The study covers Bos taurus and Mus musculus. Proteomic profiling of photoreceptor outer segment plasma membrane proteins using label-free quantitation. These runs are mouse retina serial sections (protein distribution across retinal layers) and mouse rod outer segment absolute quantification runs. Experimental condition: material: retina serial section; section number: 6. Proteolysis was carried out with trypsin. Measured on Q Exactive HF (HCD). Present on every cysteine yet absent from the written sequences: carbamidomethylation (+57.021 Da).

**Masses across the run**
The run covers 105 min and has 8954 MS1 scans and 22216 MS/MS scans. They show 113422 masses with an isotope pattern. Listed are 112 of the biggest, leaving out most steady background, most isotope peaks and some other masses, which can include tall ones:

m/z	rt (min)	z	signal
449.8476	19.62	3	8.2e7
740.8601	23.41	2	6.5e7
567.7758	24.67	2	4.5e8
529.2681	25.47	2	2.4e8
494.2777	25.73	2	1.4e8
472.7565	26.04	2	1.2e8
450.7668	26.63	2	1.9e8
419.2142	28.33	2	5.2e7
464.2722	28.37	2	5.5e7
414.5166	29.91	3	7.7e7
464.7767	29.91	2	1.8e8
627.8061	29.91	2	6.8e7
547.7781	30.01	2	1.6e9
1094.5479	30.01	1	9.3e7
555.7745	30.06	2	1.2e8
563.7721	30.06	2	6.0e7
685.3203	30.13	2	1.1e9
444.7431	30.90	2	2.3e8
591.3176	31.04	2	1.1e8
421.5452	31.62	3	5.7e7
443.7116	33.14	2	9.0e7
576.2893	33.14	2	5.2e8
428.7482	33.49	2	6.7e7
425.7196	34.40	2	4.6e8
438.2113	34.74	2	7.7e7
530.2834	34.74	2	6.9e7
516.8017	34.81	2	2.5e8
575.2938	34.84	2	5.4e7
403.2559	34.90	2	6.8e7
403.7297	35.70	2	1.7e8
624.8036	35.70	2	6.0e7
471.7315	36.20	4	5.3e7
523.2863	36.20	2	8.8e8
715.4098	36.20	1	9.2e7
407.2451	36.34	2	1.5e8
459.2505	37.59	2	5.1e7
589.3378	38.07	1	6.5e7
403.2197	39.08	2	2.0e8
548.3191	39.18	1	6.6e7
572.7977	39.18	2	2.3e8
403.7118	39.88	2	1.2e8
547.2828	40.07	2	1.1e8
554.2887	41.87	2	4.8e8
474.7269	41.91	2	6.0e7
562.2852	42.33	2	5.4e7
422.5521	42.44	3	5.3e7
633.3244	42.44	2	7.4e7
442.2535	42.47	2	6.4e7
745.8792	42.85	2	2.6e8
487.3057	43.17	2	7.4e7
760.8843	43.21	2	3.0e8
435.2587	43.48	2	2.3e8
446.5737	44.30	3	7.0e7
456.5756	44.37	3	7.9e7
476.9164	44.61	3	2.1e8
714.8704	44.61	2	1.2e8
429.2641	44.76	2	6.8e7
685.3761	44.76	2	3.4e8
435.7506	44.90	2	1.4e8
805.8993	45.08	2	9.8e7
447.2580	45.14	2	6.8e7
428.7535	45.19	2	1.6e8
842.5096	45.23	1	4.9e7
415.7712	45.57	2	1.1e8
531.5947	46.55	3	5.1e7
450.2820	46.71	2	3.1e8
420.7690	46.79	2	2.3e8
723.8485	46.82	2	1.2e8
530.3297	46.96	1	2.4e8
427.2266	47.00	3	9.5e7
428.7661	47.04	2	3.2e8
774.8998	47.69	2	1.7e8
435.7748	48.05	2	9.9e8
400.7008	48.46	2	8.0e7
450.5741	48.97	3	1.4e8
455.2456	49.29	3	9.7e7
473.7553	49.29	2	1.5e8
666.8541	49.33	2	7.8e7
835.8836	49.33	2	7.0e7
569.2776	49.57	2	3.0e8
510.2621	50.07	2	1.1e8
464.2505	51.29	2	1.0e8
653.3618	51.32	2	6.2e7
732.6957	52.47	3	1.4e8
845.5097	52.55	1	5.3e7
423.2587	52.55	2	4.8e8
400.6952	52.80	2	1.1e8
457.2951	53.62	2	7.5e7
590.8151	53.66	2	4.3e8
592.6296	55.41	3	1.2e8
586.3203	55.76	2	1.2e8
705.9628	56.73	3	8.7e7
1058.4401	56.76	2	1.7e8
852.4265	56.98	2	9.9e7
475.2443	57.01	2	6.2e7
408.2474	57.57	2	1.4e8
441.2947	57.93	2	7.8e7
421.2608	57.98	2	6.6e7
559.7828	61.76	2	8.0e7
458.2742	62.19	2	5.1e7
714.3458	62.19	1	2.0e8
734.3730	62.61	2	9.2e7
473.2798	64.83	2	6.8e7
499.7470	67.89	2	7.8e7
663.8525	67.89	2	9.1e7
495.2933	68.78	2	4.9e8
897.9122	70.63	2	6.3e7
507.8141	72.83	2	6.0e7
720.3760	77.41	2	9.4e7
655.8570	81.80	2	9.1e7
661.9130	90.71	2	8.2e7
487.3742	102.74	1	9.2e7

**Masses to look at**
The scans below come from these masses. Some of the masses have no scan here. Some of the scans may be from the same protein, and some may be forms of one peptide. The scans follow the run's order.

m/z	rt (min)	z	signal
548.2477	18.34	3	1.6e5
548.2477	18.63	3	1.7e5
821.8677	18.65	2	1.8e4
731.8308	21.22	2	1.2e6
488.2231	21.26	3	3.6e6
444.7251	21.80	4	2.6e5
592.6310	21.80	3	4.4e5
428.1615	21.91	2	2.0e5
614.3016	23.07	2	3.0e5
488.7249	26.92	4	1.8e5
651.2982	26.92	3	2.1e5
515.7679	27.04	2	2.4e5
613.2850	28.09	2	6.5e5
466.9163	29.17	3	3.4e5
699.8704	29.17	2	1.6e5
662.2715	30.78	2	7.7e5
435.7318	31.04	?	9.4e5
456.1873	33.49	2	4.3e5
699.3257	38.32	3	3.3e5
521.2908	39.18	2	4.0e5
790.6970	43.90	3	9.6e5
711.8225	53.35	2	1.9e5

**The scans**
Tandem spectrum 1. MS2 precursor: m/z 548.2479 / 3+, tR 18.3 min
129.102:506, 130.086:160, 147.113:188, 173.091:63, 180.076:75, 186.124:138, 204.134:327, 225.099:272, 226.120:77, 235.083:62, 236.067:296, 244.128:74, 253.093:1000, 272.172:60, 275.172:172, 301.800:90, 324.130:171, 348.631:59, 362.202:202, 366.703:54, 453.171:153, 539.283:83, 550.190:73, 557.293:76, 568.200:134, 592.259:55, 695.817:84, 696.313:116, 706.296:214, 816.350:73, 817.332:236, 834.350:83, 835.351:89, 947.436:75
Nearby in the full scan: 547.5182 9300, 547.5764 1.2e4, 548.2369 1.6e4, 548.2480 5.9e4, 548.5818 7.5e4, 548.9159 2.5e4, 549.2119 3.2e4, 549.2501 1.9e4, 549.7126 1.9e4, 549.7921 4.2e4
Fragment annotation: 129.102 y1-H2O | 130.086 y1-NH3 | 147.113 y1 | 173.091 y4-NH3++ | 186.124 y2-H2O | 204.134 y2 | 225.099 a2 | 235.083 b2-H2O | 244.128 DK internal | 253.093 b2 | 275.172 y3 | 324.130 b3 | 362.202 y4 | 453.171 b4 | 550.190 b5-H2O | 568.200 b5 | 592.259 y6 | 695.817 y13++ | 696.313 y13++ M+1 | 706.296 y7 | 816.350 y8-H2O | 817.332 y8-NH3 | 834.350 y8 | 947.436 y9
Assignment: DHAEDKLQNN[Deamidated]DSAGK (0.85); DHAEDKLQN[Deamidated]NDSAGK (0.10)
Protein: Serine/arginine-rich splicing factor 4 (Srsf4, Q8VE97)

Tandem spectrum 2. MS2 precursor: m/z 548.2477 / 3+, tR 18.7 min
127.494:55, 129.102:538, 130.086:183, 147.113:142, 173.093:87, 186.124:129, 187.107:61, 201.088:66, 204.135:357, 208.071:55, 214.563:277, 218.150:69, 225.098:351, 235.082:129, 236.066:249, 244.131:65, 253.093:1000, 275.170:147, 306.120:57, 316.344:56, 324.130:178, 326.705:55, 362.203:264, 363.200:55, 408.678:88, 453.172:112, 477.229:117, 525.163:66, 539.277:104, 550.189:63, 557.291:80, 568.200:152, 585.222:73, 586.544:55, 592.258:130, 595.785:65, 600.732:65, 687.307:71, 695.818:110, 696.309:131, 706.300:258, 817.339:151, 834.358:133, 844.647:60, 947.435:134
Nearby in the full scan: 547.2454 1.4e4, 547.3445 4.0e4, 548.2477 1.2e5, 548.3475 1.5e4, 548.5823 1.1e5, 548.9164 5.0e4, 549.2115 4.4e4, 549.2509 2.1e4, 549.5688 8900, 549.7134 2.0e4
Same precursor as scan 1 and at about the same time. Shared peaks include that scan's y2, y3, y4, y6, y7, y8, y9 and y13++.
Fragment annotation: 129.102 y1-H2O | 130.086 y1-NH3 | 147.113 y1 | 173.093 y4-NH3++ | 186.124 y2-H2O | 187.107 y2-NH3 | 201.088 AE internal | 204.135 y2 | 225.098 a2 | 235.082 b2-H2O | 244.131 DK internal | 253.093 b2 | 275.170 y3 | 306.120 b3-H2O | 324.130 b3 | 362.203 y4 | 408.678 y8-H2O++ | 453.172 b4 | 477.229 y5 | 550.189 b5-H2O | 568.200 b5 | 592.258 y6 | 595.785 y11++ | 687.307 y13-NH3++ | 695.818 y13++ | 706.300 y7 | 817.339 y8-NH3 | 834.358 y8 | 947.435 y9
Assignment: DHAEDKLQNN[Deamidated]DSAGK (0.95)
Protein: Serine/arginine-rich splicing factor 4 (Srsf4, Q8VE97)

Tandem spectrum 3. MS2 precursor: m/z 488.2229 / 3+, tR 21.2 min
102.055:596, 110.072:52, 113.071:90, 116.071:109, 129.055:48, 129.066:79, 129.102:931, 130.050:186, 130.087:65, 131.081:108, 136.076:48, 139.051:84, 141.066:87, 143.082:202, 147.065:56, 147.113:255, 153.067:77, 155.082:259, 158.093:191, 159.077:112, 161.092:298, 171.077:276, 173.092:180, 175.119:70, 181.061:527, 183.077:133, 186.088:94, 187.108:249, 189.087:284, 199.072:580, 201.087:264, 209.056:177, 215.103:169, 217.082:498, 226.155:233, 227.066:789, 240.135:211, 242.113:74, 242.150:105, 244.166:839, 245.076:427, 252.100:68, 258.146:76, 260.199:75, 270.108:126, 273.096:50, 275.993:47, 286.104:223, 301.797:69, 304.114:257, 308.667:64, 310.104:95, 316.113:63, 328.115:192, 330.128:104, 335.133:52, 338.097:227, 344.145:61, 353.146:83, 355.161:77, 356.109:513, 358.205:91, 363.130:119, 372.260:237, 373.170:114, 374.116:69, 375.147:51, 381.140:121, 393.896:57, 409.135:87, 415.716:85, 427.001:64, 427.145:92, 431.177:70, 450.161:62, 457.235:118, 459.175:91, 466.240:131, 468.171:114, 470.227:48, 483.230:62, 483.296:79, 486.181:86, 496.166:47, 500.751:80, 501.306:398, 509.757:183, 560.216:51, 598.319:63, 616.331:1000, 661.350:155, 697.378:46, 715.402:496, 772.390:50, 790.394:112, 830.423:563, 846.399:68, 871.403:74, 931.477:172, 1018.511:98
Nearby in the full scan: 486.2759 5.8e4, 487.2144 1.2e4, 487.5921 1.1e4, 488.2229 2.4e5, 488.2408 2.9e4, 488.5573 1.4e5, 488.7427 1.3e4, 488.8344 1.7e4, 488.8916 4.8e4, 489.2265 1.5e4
Fragment annotation: 102.055 a1 | 129.102 y1-H2O | 130.087 y1-NH3 | 131.081 AS-CO internal | 141.066 AS-H2O internal | 147.113 y1 | 159.077 AS internal | 161.092 ST-CO internal | 171.077 ST-H2O internal | 173.092 EA-CO internal | 183.077 EA-H2O internal | 187.108 DV-CO internal | 189.087 ST internal | 201.087 EA internal | 215.103 DV internal | 217.082 a2 | 226.155 y2-H2O | 227.066 b2-H2O | 240.135 EK-H2O internal | 242.150 y4-H2O++ | 244.166 y2 | 245.076 b2 | 258.146 EK internal | 286.104 STD-H2O internal | 304.114 STD internal | 308.667 y5++ | 316.113 DEA internal | 330.128 DVD internal | 344.145 VDE internal | 355.161 DEK-H2O internal | 356.109 b3-H2O | 358.205 y6++ | 372.260 y3 | 373.170 DEK internal | 374.116 b3 | 415.716 y7++ | 427.145 b4-H2O | 431.177 TDVD internal | 457.235 y8-H2O++ | 459.175 DVDE internal | 466.240 y8++ | 470.227 DEKP internal | 483.296 y4-H2O | 500.751 y9-H2O++ | 501.306 y4 | 509.757 y9++ | 598.319 y5-H2O | 616.331 y5 | 697.378 y6-H2O | 715.402 y6 | 830.423 y7 | 931.477 y8 | 1018.511 y9
Assignment: EDEASTDVDEKPK (0.99)
Protein: Monocarboxylate transporter 1 (Slc16a1, P53986)

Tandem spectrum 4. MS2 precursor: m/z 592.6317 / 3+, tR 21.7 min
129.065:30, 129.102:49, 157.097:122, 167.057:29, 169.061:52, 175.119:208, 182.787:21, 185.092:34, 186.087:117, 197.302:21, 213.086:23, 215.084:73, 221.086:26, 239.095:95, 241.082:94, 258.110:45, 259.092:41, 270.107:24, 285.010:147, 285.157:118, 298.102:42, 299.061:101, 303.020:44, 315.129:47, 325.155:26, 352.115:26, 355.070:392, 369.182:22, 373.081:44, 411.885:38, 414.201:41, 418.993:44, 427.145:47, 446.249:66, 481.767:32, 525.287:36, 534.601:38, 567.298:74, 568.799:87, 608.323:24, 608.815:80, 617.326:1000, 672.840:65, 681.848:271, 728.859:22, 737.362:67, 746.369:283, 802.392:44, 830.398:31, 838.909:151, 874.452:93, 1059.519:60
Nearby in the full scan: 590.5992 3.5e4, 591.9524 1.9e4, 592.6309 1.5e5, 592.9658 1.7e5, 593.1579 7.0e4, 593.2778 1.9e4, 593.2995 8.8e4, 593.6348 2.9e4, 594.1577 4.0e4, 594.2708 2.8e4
Fragment annotation: 129.102 a2 | 157.097 b2 | 175.119 y1 | 185.092 PS internal | 186.087 GQ internal | 241.082 EE-H2O internal | 258.110 QE internal | 259.092 EE internal | 285.157 b3 | 315.129 GQE internal | 414.201 b4 | 446.249 y8++ | 481.767 y9++ | 525.287 y10++ | 567.298 y5 | 568.799 y11++ | 608.323 y12-H2O++ | 608.815 y12-NH3++ | 617.326 y12++ | 672.840 y13-H2O++ | 681.848 y13++ | 737.362 y14-H2O++ | 746.369 y14++ | 830.398 y16-NH3++ | 838.909 y16++
Assignment: VGQEEPSSAPARPASHR (0.99)
Protein: Calcium-binding protein 4 (Cabp4, Q8VHC5)

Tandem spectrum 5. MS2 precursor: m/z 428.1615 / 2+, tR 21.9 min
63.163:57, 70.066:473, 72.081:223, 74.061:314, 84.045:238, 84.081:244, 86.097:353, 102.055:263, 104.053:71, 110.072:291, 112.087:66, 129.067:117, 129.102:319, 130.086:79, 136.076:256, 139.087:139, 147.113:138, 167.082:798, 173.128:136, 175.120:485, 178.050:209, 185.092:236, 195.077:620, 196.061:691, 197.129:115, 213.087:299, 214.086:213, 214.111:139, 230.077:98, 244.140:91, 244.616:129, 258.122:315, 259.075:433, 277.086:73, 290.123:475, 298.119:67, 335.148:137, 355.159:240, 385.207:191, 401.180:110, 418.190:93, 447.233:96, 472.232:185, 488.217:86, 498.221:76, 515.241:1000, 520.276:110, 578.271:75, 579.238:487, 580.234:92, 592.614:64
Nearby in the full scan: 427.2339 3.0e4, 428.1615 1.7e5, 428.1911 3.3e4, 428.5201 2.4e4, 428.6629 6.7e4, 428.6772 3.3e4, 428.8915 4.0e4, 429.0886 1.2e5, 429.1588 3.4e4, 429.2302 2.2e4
Fragment annotation: none made
Assignment: no confident match

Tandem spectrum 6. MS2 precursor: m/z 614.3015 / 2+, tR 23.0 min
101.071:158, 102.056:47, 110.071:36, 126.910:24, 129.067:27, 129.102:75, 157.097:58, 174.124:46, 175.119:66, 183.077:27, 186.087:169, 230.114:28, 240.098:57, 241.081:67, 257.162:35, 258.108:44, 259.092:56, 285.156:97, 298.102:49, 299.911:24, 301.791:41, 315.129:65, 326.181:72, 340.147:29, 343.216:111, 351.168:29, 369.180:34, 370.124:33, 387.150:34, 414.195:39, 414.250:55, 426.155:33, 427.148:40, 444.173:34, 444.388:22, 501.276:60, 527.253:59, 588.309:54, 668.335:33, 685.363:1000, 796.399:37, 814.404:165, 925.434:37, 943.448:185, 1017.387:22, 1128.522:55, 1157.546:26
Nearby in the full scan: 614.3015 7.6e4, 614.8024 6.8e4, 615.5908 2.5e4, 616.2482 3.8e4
Against scan 4, the neutral mass is about 548.28 Da lighter. Shared peaks include scan 4's b2, b3, b4 and y1.
Fragment annotation: 101.071 Imm-Q | 102.056 Imm-E | 129.102 a2 | 157.097 b2 | 175.119 y1 | 186.087 GQ internal | 230.114 QE-CO internal | 240.098 QE-H2O internal | 241.081 EE-H2O internal | 257.162 a3 | 258.108 QE internal | 259.092 EE internal | 285.156 b3 | 315.129 GQE internal | 326.181 y3-NH3 | 387.150 QEE internal | 414.195 b4 | 414.250 y4 | 444.173 GQEE internal | 501.276 y5 | 527.253 y10-H2O++ | 588.309 y6 | 668.335 y7-NH3 | 685.363 y7 | 796.399 y8-H2O | 814.404 y8 | 925.434 y9-H2O | 943.448 y9 | 1128.522 y11
Assignment: VGQEEPSSAPAR (0.99)
Protein: Calcium-binding protein 4 (Cabp4, Q8VHC5)

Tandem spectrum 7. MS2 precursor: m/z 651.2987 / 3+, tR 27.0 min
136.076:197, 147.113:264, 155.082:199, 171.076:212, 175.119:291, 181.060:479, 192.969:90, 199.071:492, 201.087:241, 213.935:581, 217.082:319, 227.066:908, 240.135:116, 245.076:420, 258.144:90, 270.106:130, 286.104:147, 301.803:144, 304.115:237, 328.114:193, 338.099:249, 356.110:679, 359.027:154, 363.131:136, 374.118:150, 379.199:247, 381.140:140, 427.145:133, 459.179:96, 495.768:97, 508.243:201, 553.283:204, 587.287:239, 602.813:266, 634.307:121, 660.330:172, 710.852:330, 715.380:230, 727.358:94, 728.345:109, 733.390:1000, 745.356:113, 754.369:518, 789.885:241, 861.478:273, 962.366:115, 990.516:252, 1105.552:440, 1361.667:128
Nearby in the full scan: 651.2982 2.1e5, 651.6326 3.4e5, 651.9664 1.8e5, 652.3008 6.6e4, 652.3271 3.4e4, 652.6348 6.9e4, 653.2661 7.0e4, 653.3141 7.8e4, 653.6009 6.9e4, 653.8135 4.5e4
Compared with scan 3, this peptide measures about 489.23 Da heavier. Recurring here: that scan's b2, b3 and y1. Shifted by that mass, divided by the ion's charge: that scan's y2 to 733.390 (y6 here), y3 to 861.478 (y7 here), y4 to 990.516 (y8 here), y5 to 1105.552 (y9 here), y5++ to 553.283 (y9++ here).
Fragment annotation: 147.113 y1 | 201.087 EA internal | 217.082 a2 | 227.066 b2-H2O | 240.135 EK-H2O internal | 245.076 b2 | 258.144 EK internal | 286.104 STD-H2O internal | 304.115 STD internal | 356.110 b3-H2O | 374.118 b3 | 379.199 y3 | 427.145 b4-H2O | 495.768 y8++ | 508.243 y4 | 553.283 y9++ | 587.287 PKETM internal | 602.813 y10++ | 660.330 y11++ | 710.852 y12++ | 715.380 y6-H2O | 733.390 y6 | 745.356 y13-H2O++ | 754.369 y13++ | 789.885 y14++ | 861.478 y7 | 962.366 b9 | 990.516 y8 | 1105.552 y9
Assignment: EDEASTDVDEKPKETMK (0.99)
Protein: Monocarboxylate transporter 1 (Slc16a1, P53986)

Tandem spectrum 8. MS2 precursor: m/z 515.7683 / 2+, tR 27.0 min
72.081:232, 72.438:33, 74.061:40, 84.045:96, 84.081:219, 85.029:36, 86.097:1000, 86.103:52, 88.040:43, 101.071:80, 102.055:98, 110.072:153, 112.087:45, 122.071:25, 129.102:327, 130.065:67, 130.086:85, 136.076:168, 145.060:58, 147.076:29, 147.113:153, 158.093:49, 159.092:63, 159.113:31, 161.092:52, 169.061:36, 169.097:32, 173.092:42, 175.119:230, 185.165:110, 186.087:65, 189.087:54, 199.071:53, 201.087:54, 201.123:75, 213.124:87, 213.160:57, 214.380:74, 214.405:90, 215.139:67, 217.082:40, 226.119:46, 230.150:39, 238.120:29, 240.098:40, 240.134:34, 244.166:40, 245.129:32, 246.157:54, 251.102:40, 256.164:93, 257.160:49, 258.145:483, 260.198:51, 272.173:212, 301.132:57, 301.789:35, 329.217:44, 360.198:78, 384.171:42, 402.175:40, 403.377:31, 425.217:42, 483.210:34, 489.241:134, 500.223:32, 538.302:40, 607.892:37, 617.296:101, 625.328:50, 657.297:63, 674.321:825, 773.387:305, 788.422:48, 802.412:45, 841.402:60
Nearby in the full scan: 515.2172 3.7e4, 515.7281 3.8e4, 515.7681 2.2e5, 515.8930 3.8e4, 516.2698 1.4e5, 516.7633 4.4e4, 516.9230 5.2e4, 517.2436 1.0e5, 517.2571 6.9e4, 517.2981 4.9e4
Fragment annotation: 72.081 Imm-V | 84.045 Imm-E-H2O | 86.097 Imm-L/I | 101.071 Imm-Q | 102.055 Imm-E | 112.087 Imm-R-NH3 | 145.060 b2 | 158.093 y1-NH3 | 175.119 y1 | 185.165 LV-CO internal | 186.087 GQ internal | 213.160 LV internal | 230.150 a3 | 240.134 b3-H2O | 246.157 y2 | 258.145 b3 | 360.198 y3 | 489.241 y4 | 617.296 y5 | 657.297 y6-NH3 | 674.321 y6 | 773.387 y7
Assignment: SGLVGQENAR (0.99)
Protein: RuvB-like 1 (Ruvbl1, P60122)

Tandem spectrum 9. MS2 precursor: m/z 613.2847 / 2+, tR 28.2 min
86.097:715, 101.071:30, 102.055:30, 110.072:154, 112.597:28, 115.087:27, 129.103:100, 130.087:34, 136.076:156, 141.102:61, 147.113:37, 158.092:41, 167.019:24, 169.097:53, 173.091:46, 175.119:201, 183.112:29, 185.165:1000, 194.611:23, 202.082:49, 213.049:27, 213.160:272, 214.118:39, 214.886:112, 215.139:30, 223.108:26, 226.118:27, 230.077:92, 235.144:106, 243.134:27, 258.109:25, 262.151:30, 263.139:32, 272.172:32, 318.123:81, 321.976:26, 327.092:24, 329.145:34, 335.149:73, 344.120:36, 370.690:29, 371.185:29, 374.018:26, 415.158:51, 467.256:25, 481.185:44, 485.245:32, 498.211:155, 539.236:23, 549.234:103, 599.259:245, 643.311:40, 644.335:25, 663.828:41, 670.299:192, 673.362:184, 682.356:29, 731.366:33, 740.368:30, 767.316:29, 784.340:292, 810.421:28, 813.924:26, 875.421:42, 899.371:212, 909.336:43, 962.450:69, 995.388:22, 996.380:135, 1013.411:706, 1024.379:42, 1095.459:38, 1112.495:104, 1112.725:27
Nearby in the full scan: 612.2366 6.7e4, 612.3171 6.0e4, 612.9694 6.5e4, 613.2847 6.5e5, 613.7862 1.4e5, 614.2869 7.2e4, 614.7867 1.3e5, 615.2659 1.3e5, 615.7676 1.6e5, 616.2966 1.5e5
Fragment annotation: 86.097 Imm-L/I | 136.076 Imm-Y | 158.092 y1-NH3 | 173.091 AT internal | 175.119 y1 | 185.165 a2 | 202.082 ND-CO internal | 213.160 b2 | 214.118 VN internal | 230.077 ND internal | 318.123 y2-NH3 | 329.145 VND internal | 335.149 y2 | 344.120 NDN internal | 415.158 NDNA internal | 481.185 y3-NH3 | 498.211 y3 | 599.259 y4 | 670.299 y5 | 767.316 y6-NH3 | 784.340 y6 | 899.371 y7 | 996.380 y8-NH3 | 1013.411 y8 | 1095.459 y9-NH3
Assignment: IVNDNATYCR (0.99)
Protein: Nucleolar protein 56 (Nop56, Q9D6Z1)
Another precursor seems to contribute: VYSGSSSPAVDR/2 at m/z 612.80, with 263.139 b2 | 644.335 y6 | 731.366 y7 | 875.421 y9 | 962.450 y10

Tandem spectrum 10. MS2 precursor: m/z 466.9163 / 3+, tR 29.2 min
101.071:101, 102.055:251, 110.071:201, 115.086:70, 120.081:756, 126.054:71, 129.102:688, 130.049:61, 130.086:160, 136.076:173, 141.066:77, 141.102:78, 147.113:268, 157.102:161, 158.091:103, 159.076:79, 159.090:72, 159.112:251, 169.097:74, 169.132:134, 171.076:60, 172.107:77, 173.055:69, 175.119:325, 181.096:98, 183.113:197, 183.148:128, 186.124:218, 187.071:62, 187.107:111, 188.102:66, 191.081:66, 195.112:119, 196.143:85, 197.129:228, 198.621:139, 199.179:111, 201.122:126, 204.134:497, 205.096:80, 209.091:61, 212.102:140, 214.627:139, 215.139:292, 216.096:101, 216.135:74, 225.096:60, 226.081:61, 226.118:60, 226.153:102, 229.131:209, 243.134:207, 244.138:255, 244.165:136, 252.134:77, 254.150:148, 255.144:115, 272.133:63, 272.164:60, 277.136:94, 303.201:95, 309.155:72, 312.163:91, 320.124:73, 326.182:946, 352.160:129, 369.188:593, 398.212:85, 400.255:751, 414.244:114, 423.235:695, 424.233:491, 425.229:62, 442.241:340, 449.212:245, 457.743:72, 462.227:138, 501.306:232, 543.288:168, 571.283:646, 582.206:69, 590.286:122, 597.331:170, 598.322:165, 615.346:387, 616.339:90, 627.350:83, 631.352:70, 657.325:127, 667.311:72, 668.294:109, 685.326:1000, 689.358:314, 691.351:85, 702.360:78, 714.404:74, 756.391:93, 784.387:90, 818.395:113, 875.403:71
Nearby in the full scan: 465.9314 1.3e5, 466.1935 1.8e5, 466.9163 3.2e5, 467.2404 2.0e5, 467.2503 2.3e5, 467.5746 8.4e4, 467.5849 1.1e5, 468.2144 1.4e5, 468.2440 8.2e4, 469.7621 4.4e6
Fragment annotation: 102.055 Imm-E | 129.102 y1-H2O | 130.086 y1-NH3 | 147.113 y1 | 186.124 y2-H2O | 187.107 y2-NH3 | 204.134 y2 | 244.138 b2 | 254.150 PVG internal | 303.201 y3 | 400.255 y4 | 414.244 a4 | 424.233 b4-H2O | 442.241 b4 | 501.306 y5 | 543.288 a5 | 571.283 b5 | 597.331 y6-H2O | 598.322 y6-NH3 | 615.346 y6 | 667.311 b6-H2O | 668.294 b6-NH3 | 685.326 b6 | 784.387 b7
Assignment: RSPTENVNTPVGK (0.99)
Protein: MAP kinase-activating death domain protein (Madd, Q80U28)

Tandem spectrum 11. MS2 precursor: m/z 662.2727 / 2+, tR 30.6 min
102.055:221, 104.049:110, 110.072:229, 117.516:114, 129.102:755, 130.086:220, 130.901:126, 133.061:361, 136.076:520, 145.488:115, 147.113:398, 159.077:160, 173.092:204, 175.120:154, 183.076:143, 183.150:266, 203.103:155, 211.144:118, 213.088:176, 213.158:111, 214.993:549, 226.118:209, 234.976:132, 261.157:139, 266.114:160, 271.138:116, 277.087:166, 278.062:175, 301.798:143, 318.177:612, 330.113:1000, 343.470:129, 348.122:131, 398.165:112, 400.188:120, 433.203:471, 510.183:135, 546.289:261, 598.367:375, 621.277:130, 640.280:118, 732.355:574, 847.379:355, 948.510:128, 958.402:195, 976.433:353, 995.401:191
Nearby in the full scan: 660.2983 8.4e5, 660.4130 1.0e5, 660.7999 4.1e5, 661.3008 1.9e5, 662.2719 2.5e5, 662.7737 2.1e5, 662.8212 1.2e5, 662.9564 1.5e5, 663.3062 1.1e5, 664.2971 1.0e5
Fragment annotation: 102.055 a1 | 129.102 y1-H2O | 130.086 y1-NH3 | 147.113 y1 | 173.092 a2 | 183.076 b2-H2O | 261.157 y2 | 277.087 M[Oxidation]E internal | 318.177 y3 | 330.113 b3-H2O | 348.122 b3 | 433.203 y4 | 546.289 y5 | 732.355 y7 | 847.379 y8 | 958.402 y9-H2O | 976.433 y9
Assignment: EAM[Oxidation]EDGEIDGNK (0.99)
Protein: Nucleolin (Ncl, P09405)

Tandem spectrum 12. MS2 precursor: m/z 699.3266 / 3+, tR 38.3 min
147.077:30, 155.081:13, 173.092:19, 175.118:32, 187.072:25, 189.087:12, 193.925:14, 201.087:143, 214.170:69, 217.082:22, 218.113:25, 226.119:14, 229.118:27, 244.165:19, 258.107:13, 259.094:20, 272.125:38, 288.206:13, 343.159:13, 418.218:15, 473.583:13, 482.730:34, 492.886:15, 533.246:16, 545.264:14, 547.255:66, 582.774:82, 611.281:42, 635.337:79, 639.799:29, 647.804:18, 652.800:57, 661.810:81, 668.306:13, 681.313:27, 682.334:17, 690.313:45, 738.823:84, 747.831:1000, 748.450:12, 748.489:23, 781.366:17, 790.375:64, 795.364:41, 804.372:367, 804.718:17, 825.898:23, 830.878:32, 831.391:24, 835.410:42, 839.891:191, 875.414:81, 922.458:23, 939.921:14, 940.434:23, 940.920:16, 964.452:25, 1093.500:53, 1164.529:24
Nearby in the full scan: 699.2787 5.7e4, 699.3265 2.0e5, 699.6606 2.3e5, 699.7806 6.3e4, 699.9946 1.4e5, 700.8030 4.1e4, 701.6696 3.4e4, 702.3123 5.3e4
Fragment annotation: 147.077 y2 | 173.092 EA-CO internal | 187.072 GE internal | 201.087 EA internal | 218.113 y3 | 229.118 DL internal | 258.107 EAG internal | 259.094 EE internal | 272.125 AAE internal | 343.159 AAEA internal | 418.218 b7++ | 482.730 b8++ | 547.255 b9++ | 582.774 b10++ | 611.281 b11++ | 652.800 b12-H2O++ | 661.810 b12++ | 681.313 b13-H2O++ | 690.313 b13++ | 738.823 b14-H2O++ | 747.831 b14++ | 795.364 b15-H2O++ | 804.372 b15++ | 830.878 b16-H2O++ | 831.391 b16-NH3++ | 835.410 b7 | 839.891 b16++ | 875.414 y10 | 939.921 b18++ | 964.452 b8 | 1093.500 b9 | 1164.529 b10
Assignment: RLQNGEHEEAGTGDLAAEAAG (0.99)
Protein: Guanylyl cyclase-activating protein 1 (Guca1a, P43081)

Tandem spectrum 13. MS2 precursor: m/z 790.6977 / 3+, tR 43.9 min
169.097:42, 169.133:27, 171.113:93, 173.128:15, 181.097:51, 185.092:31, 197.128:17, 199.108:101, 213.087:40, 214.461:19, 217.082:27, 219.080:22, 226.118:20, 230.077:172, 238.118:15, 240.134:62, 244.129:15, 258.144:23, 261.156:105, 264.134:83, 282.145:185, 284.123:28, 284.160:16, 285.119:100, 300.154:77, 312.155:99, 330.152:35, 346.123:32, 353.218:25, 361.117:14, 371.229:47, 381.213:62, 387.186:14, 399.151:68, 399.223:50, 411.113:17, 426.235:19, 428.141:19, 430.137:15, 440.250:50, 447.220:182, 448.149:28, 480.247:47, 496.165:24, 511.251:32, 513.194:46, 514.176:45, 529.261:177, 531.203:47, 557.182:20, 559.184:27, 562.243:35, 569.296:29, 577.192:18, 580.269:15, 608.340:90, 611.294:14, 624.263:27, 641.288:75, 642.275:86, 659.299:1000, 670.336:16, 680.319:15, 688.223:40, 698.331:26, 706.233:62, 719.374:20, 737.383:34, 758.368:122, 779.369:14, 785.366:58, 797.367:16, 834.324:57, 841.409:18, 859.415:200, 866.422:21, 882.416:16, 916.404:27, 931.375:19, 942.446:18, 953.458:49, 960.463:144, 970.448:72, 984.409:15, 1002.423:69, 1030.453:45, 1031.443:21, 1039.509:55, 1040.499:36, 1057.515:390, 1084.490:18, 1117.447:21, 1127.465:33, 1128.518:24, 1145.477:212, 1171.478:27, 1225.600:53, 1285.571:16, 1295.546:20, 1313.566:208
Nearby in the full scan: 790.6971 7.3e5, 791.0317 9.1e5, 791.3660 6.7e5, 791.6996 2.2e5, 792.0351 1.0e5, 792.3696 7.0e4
Fragment annotation: 169.097 PA internal | 169.133 PV-CO internal | 171.113 PT-CO internal | 181.097 PT-H2O internal | 185.092 DP-CO internal | 197.128 PV internal | 199.108 PT internal | 213.087 DP internal | 217.082 SE internal | 219.080 MS internal | 230.077 b3 | 240.134 EK-H2O internal | 244.129 y2-NH3 | 258.144 EK internal | 261.156 y2 | 282.145 PTT-H2O internal | 284.123 DPA internal | 300.154 PTT internal | 312.155 PVD internal | 330.152 y6++ | 346.123 SEE internal | 361.117 b4 | 387.186 EEK internal | 399.151 PDGE internal | 399.223 PTTV internal | 430.137 b5-H2O | 440.250 KPVD internal | 447.220 y4 | 448.149 b5 | 480.247 PVDPA internal | 513.194 PDGEN internal | 529.261 y10++ | 559.184 b6-H2O | 562.243 y5 | 577.192 b6 | 641.288 y6-H2O | 642.275 y6-NH3 | 659.299 y6 | 688.223 b7-H2O | 706.233 b7 | 758.368 y7 | 834.324 b8 | 841.409 y8-H2O | 859.415 y8 | 931.375 b9 | 942.446 y9-H2O | 953.458 y18-NH3++ | 960.463 y9 | 1030.453 b10 | 1039.509 y10-H2O | 1057.515 y10 | 1127.465 b11-H2O | 1128.518 y21++ | 1145.477 b11 | 1225.600 y12 | 1285.571 a13 | 1295.546 b13-H2O | 1313.566 b13
Assignment: GGDMSEEKPVDPAPTTVPDGENK (0.99)
Protein: Thioredoxin-related transmembrane protein 2 (Tmx2, Q9D710)

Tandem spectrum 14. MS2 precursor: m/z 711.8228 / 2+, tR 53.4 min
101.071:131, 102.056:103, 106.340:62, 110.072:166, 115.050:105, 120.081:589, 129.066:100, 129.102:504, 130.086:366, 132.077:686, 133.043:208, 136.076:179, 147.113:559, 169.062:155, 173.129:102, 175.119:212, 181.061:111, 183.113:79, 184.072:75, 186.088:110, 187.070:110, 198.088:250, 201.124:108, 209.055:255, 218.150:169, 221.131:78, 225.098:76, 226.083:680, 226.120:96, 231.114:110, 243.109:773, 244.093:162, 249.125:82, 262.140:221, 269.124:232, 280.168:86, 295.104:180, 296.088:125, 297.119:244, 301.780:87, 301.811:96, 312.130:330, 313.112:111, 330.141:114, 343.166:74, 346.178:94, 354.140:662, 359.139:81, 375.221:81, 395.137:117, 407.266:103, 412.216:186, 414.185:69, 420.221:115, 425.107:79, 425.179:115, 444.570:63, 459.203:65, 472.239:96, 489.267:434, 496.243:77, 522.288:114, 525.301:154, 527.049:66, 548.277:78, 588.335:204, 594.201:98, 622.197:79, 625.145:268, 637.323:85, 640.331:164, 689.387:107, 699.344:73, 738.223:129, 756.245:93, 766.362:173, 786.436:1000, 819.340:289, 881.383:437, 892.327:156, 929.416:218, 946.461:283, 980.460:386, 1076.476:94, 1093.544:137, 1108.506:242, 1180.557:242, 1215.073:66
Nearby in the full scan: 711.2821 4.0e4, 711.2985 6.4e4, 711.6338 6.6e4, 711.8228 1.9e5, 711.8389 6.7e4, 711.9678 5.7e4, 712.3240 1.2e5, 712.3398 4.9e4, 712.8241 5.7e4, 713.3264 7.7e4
Fragment annotation: 102.056 a1 | 120.081 Imm-F | 129.102 y1-H2O | 130.086 y1-NH3 | 147.113 y1 | 169.062 b2-H2O | 186.088 GGA internal | 187.070 b2 | 226.083 b3-H2O | 244.093 b3 | 297.119 b4-H2O | 354.140 b5-H2O | 407.266 y3 | 425.179 b6-H2O | 522.288 y4 | 637.323 y5 | 766.362 y6 | 881.383 y7 | 980.460 y8 | 1108.506 y10
Assignment: EGGAGAVDEDDFIK (0.99)
Protein: CLIP-associating protein 2 (Clasp2, Q8BRT1)
Another precursor seems to contribute: NQSFCPTVNLDK/2 at m/z 711.84, with 243.109 b2 | 262.140 y2 | 330.141 b3 | 375.221 y3 | 489.267 y4 | 588.335 y5 | 689.387 y6 | 786.436 y7 | 946.461 y8

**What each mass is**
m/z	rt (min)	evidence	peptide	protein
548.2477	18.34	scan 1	DHAEDKLQNN[Deamidated]DSAGK (site uncertain)	Srsf4
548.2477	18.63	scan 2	DHAEDKLQNN[Deamidated]DSAGK	Srsf4
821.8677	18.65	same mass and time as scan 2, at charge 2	DHAEDKLQNN[Deamidated]DSAGK	Srsf4
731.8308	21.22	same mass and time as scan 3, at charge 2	EDEASTDVDEKPK	Slc16a1
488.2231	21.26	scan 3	EDEASTDVDEKPK	Slc16a1
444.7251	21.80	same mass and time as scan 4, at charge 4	VGQEEPSSAPARPASHR	Cabp4
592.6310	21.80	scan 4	VGQEEPSSAPARPASHR	Cabp4
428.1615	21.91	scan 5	unknown	-
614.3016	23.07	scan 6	VGQEEPSSAPAR	Cabp4
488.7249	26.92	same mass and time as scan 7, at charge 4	EDEASTDVDEKPKETMK	Slc16a1
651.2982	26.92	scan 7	EDEASTDVDEKPKETMK	Slc16a1
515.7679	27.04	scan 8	SGLVGQENAR	Ruvbl1
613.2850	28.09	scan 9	IVNDNATYCR	Nop56
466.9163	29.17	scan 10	RSPTENVNTPVGK	Madd
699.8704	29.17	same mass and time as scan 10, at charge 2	RSPTENVNTPVGK	Madd
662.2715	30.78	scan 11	EAM[Oxidation]EDGEIDGNK	Ncl
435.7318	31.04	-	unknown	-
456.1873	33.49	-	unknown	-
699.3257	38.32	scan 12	RLQNGEHEEAGTGDLAAEAAG	Guca1a
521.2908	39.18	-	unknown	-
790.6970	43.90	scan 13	GGDMSEEKPVDPAPTTVPDGENK	Tmx2
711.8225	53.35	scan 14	EGGAGAVDEDDFIK	Clasp2

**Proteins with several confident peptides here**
- Scans 3 and 7: 2 peptides of Monocarboxylate transporter 1 (Slc16a1, P53986). These scans cover residues 457-473 of its 493 residues.
- Scans 4 and 6: 2 peptides of Calcium-binding protein 4 (Cabp4, Q8VHC5). These scans cover residues 74-90 of its 271 residues.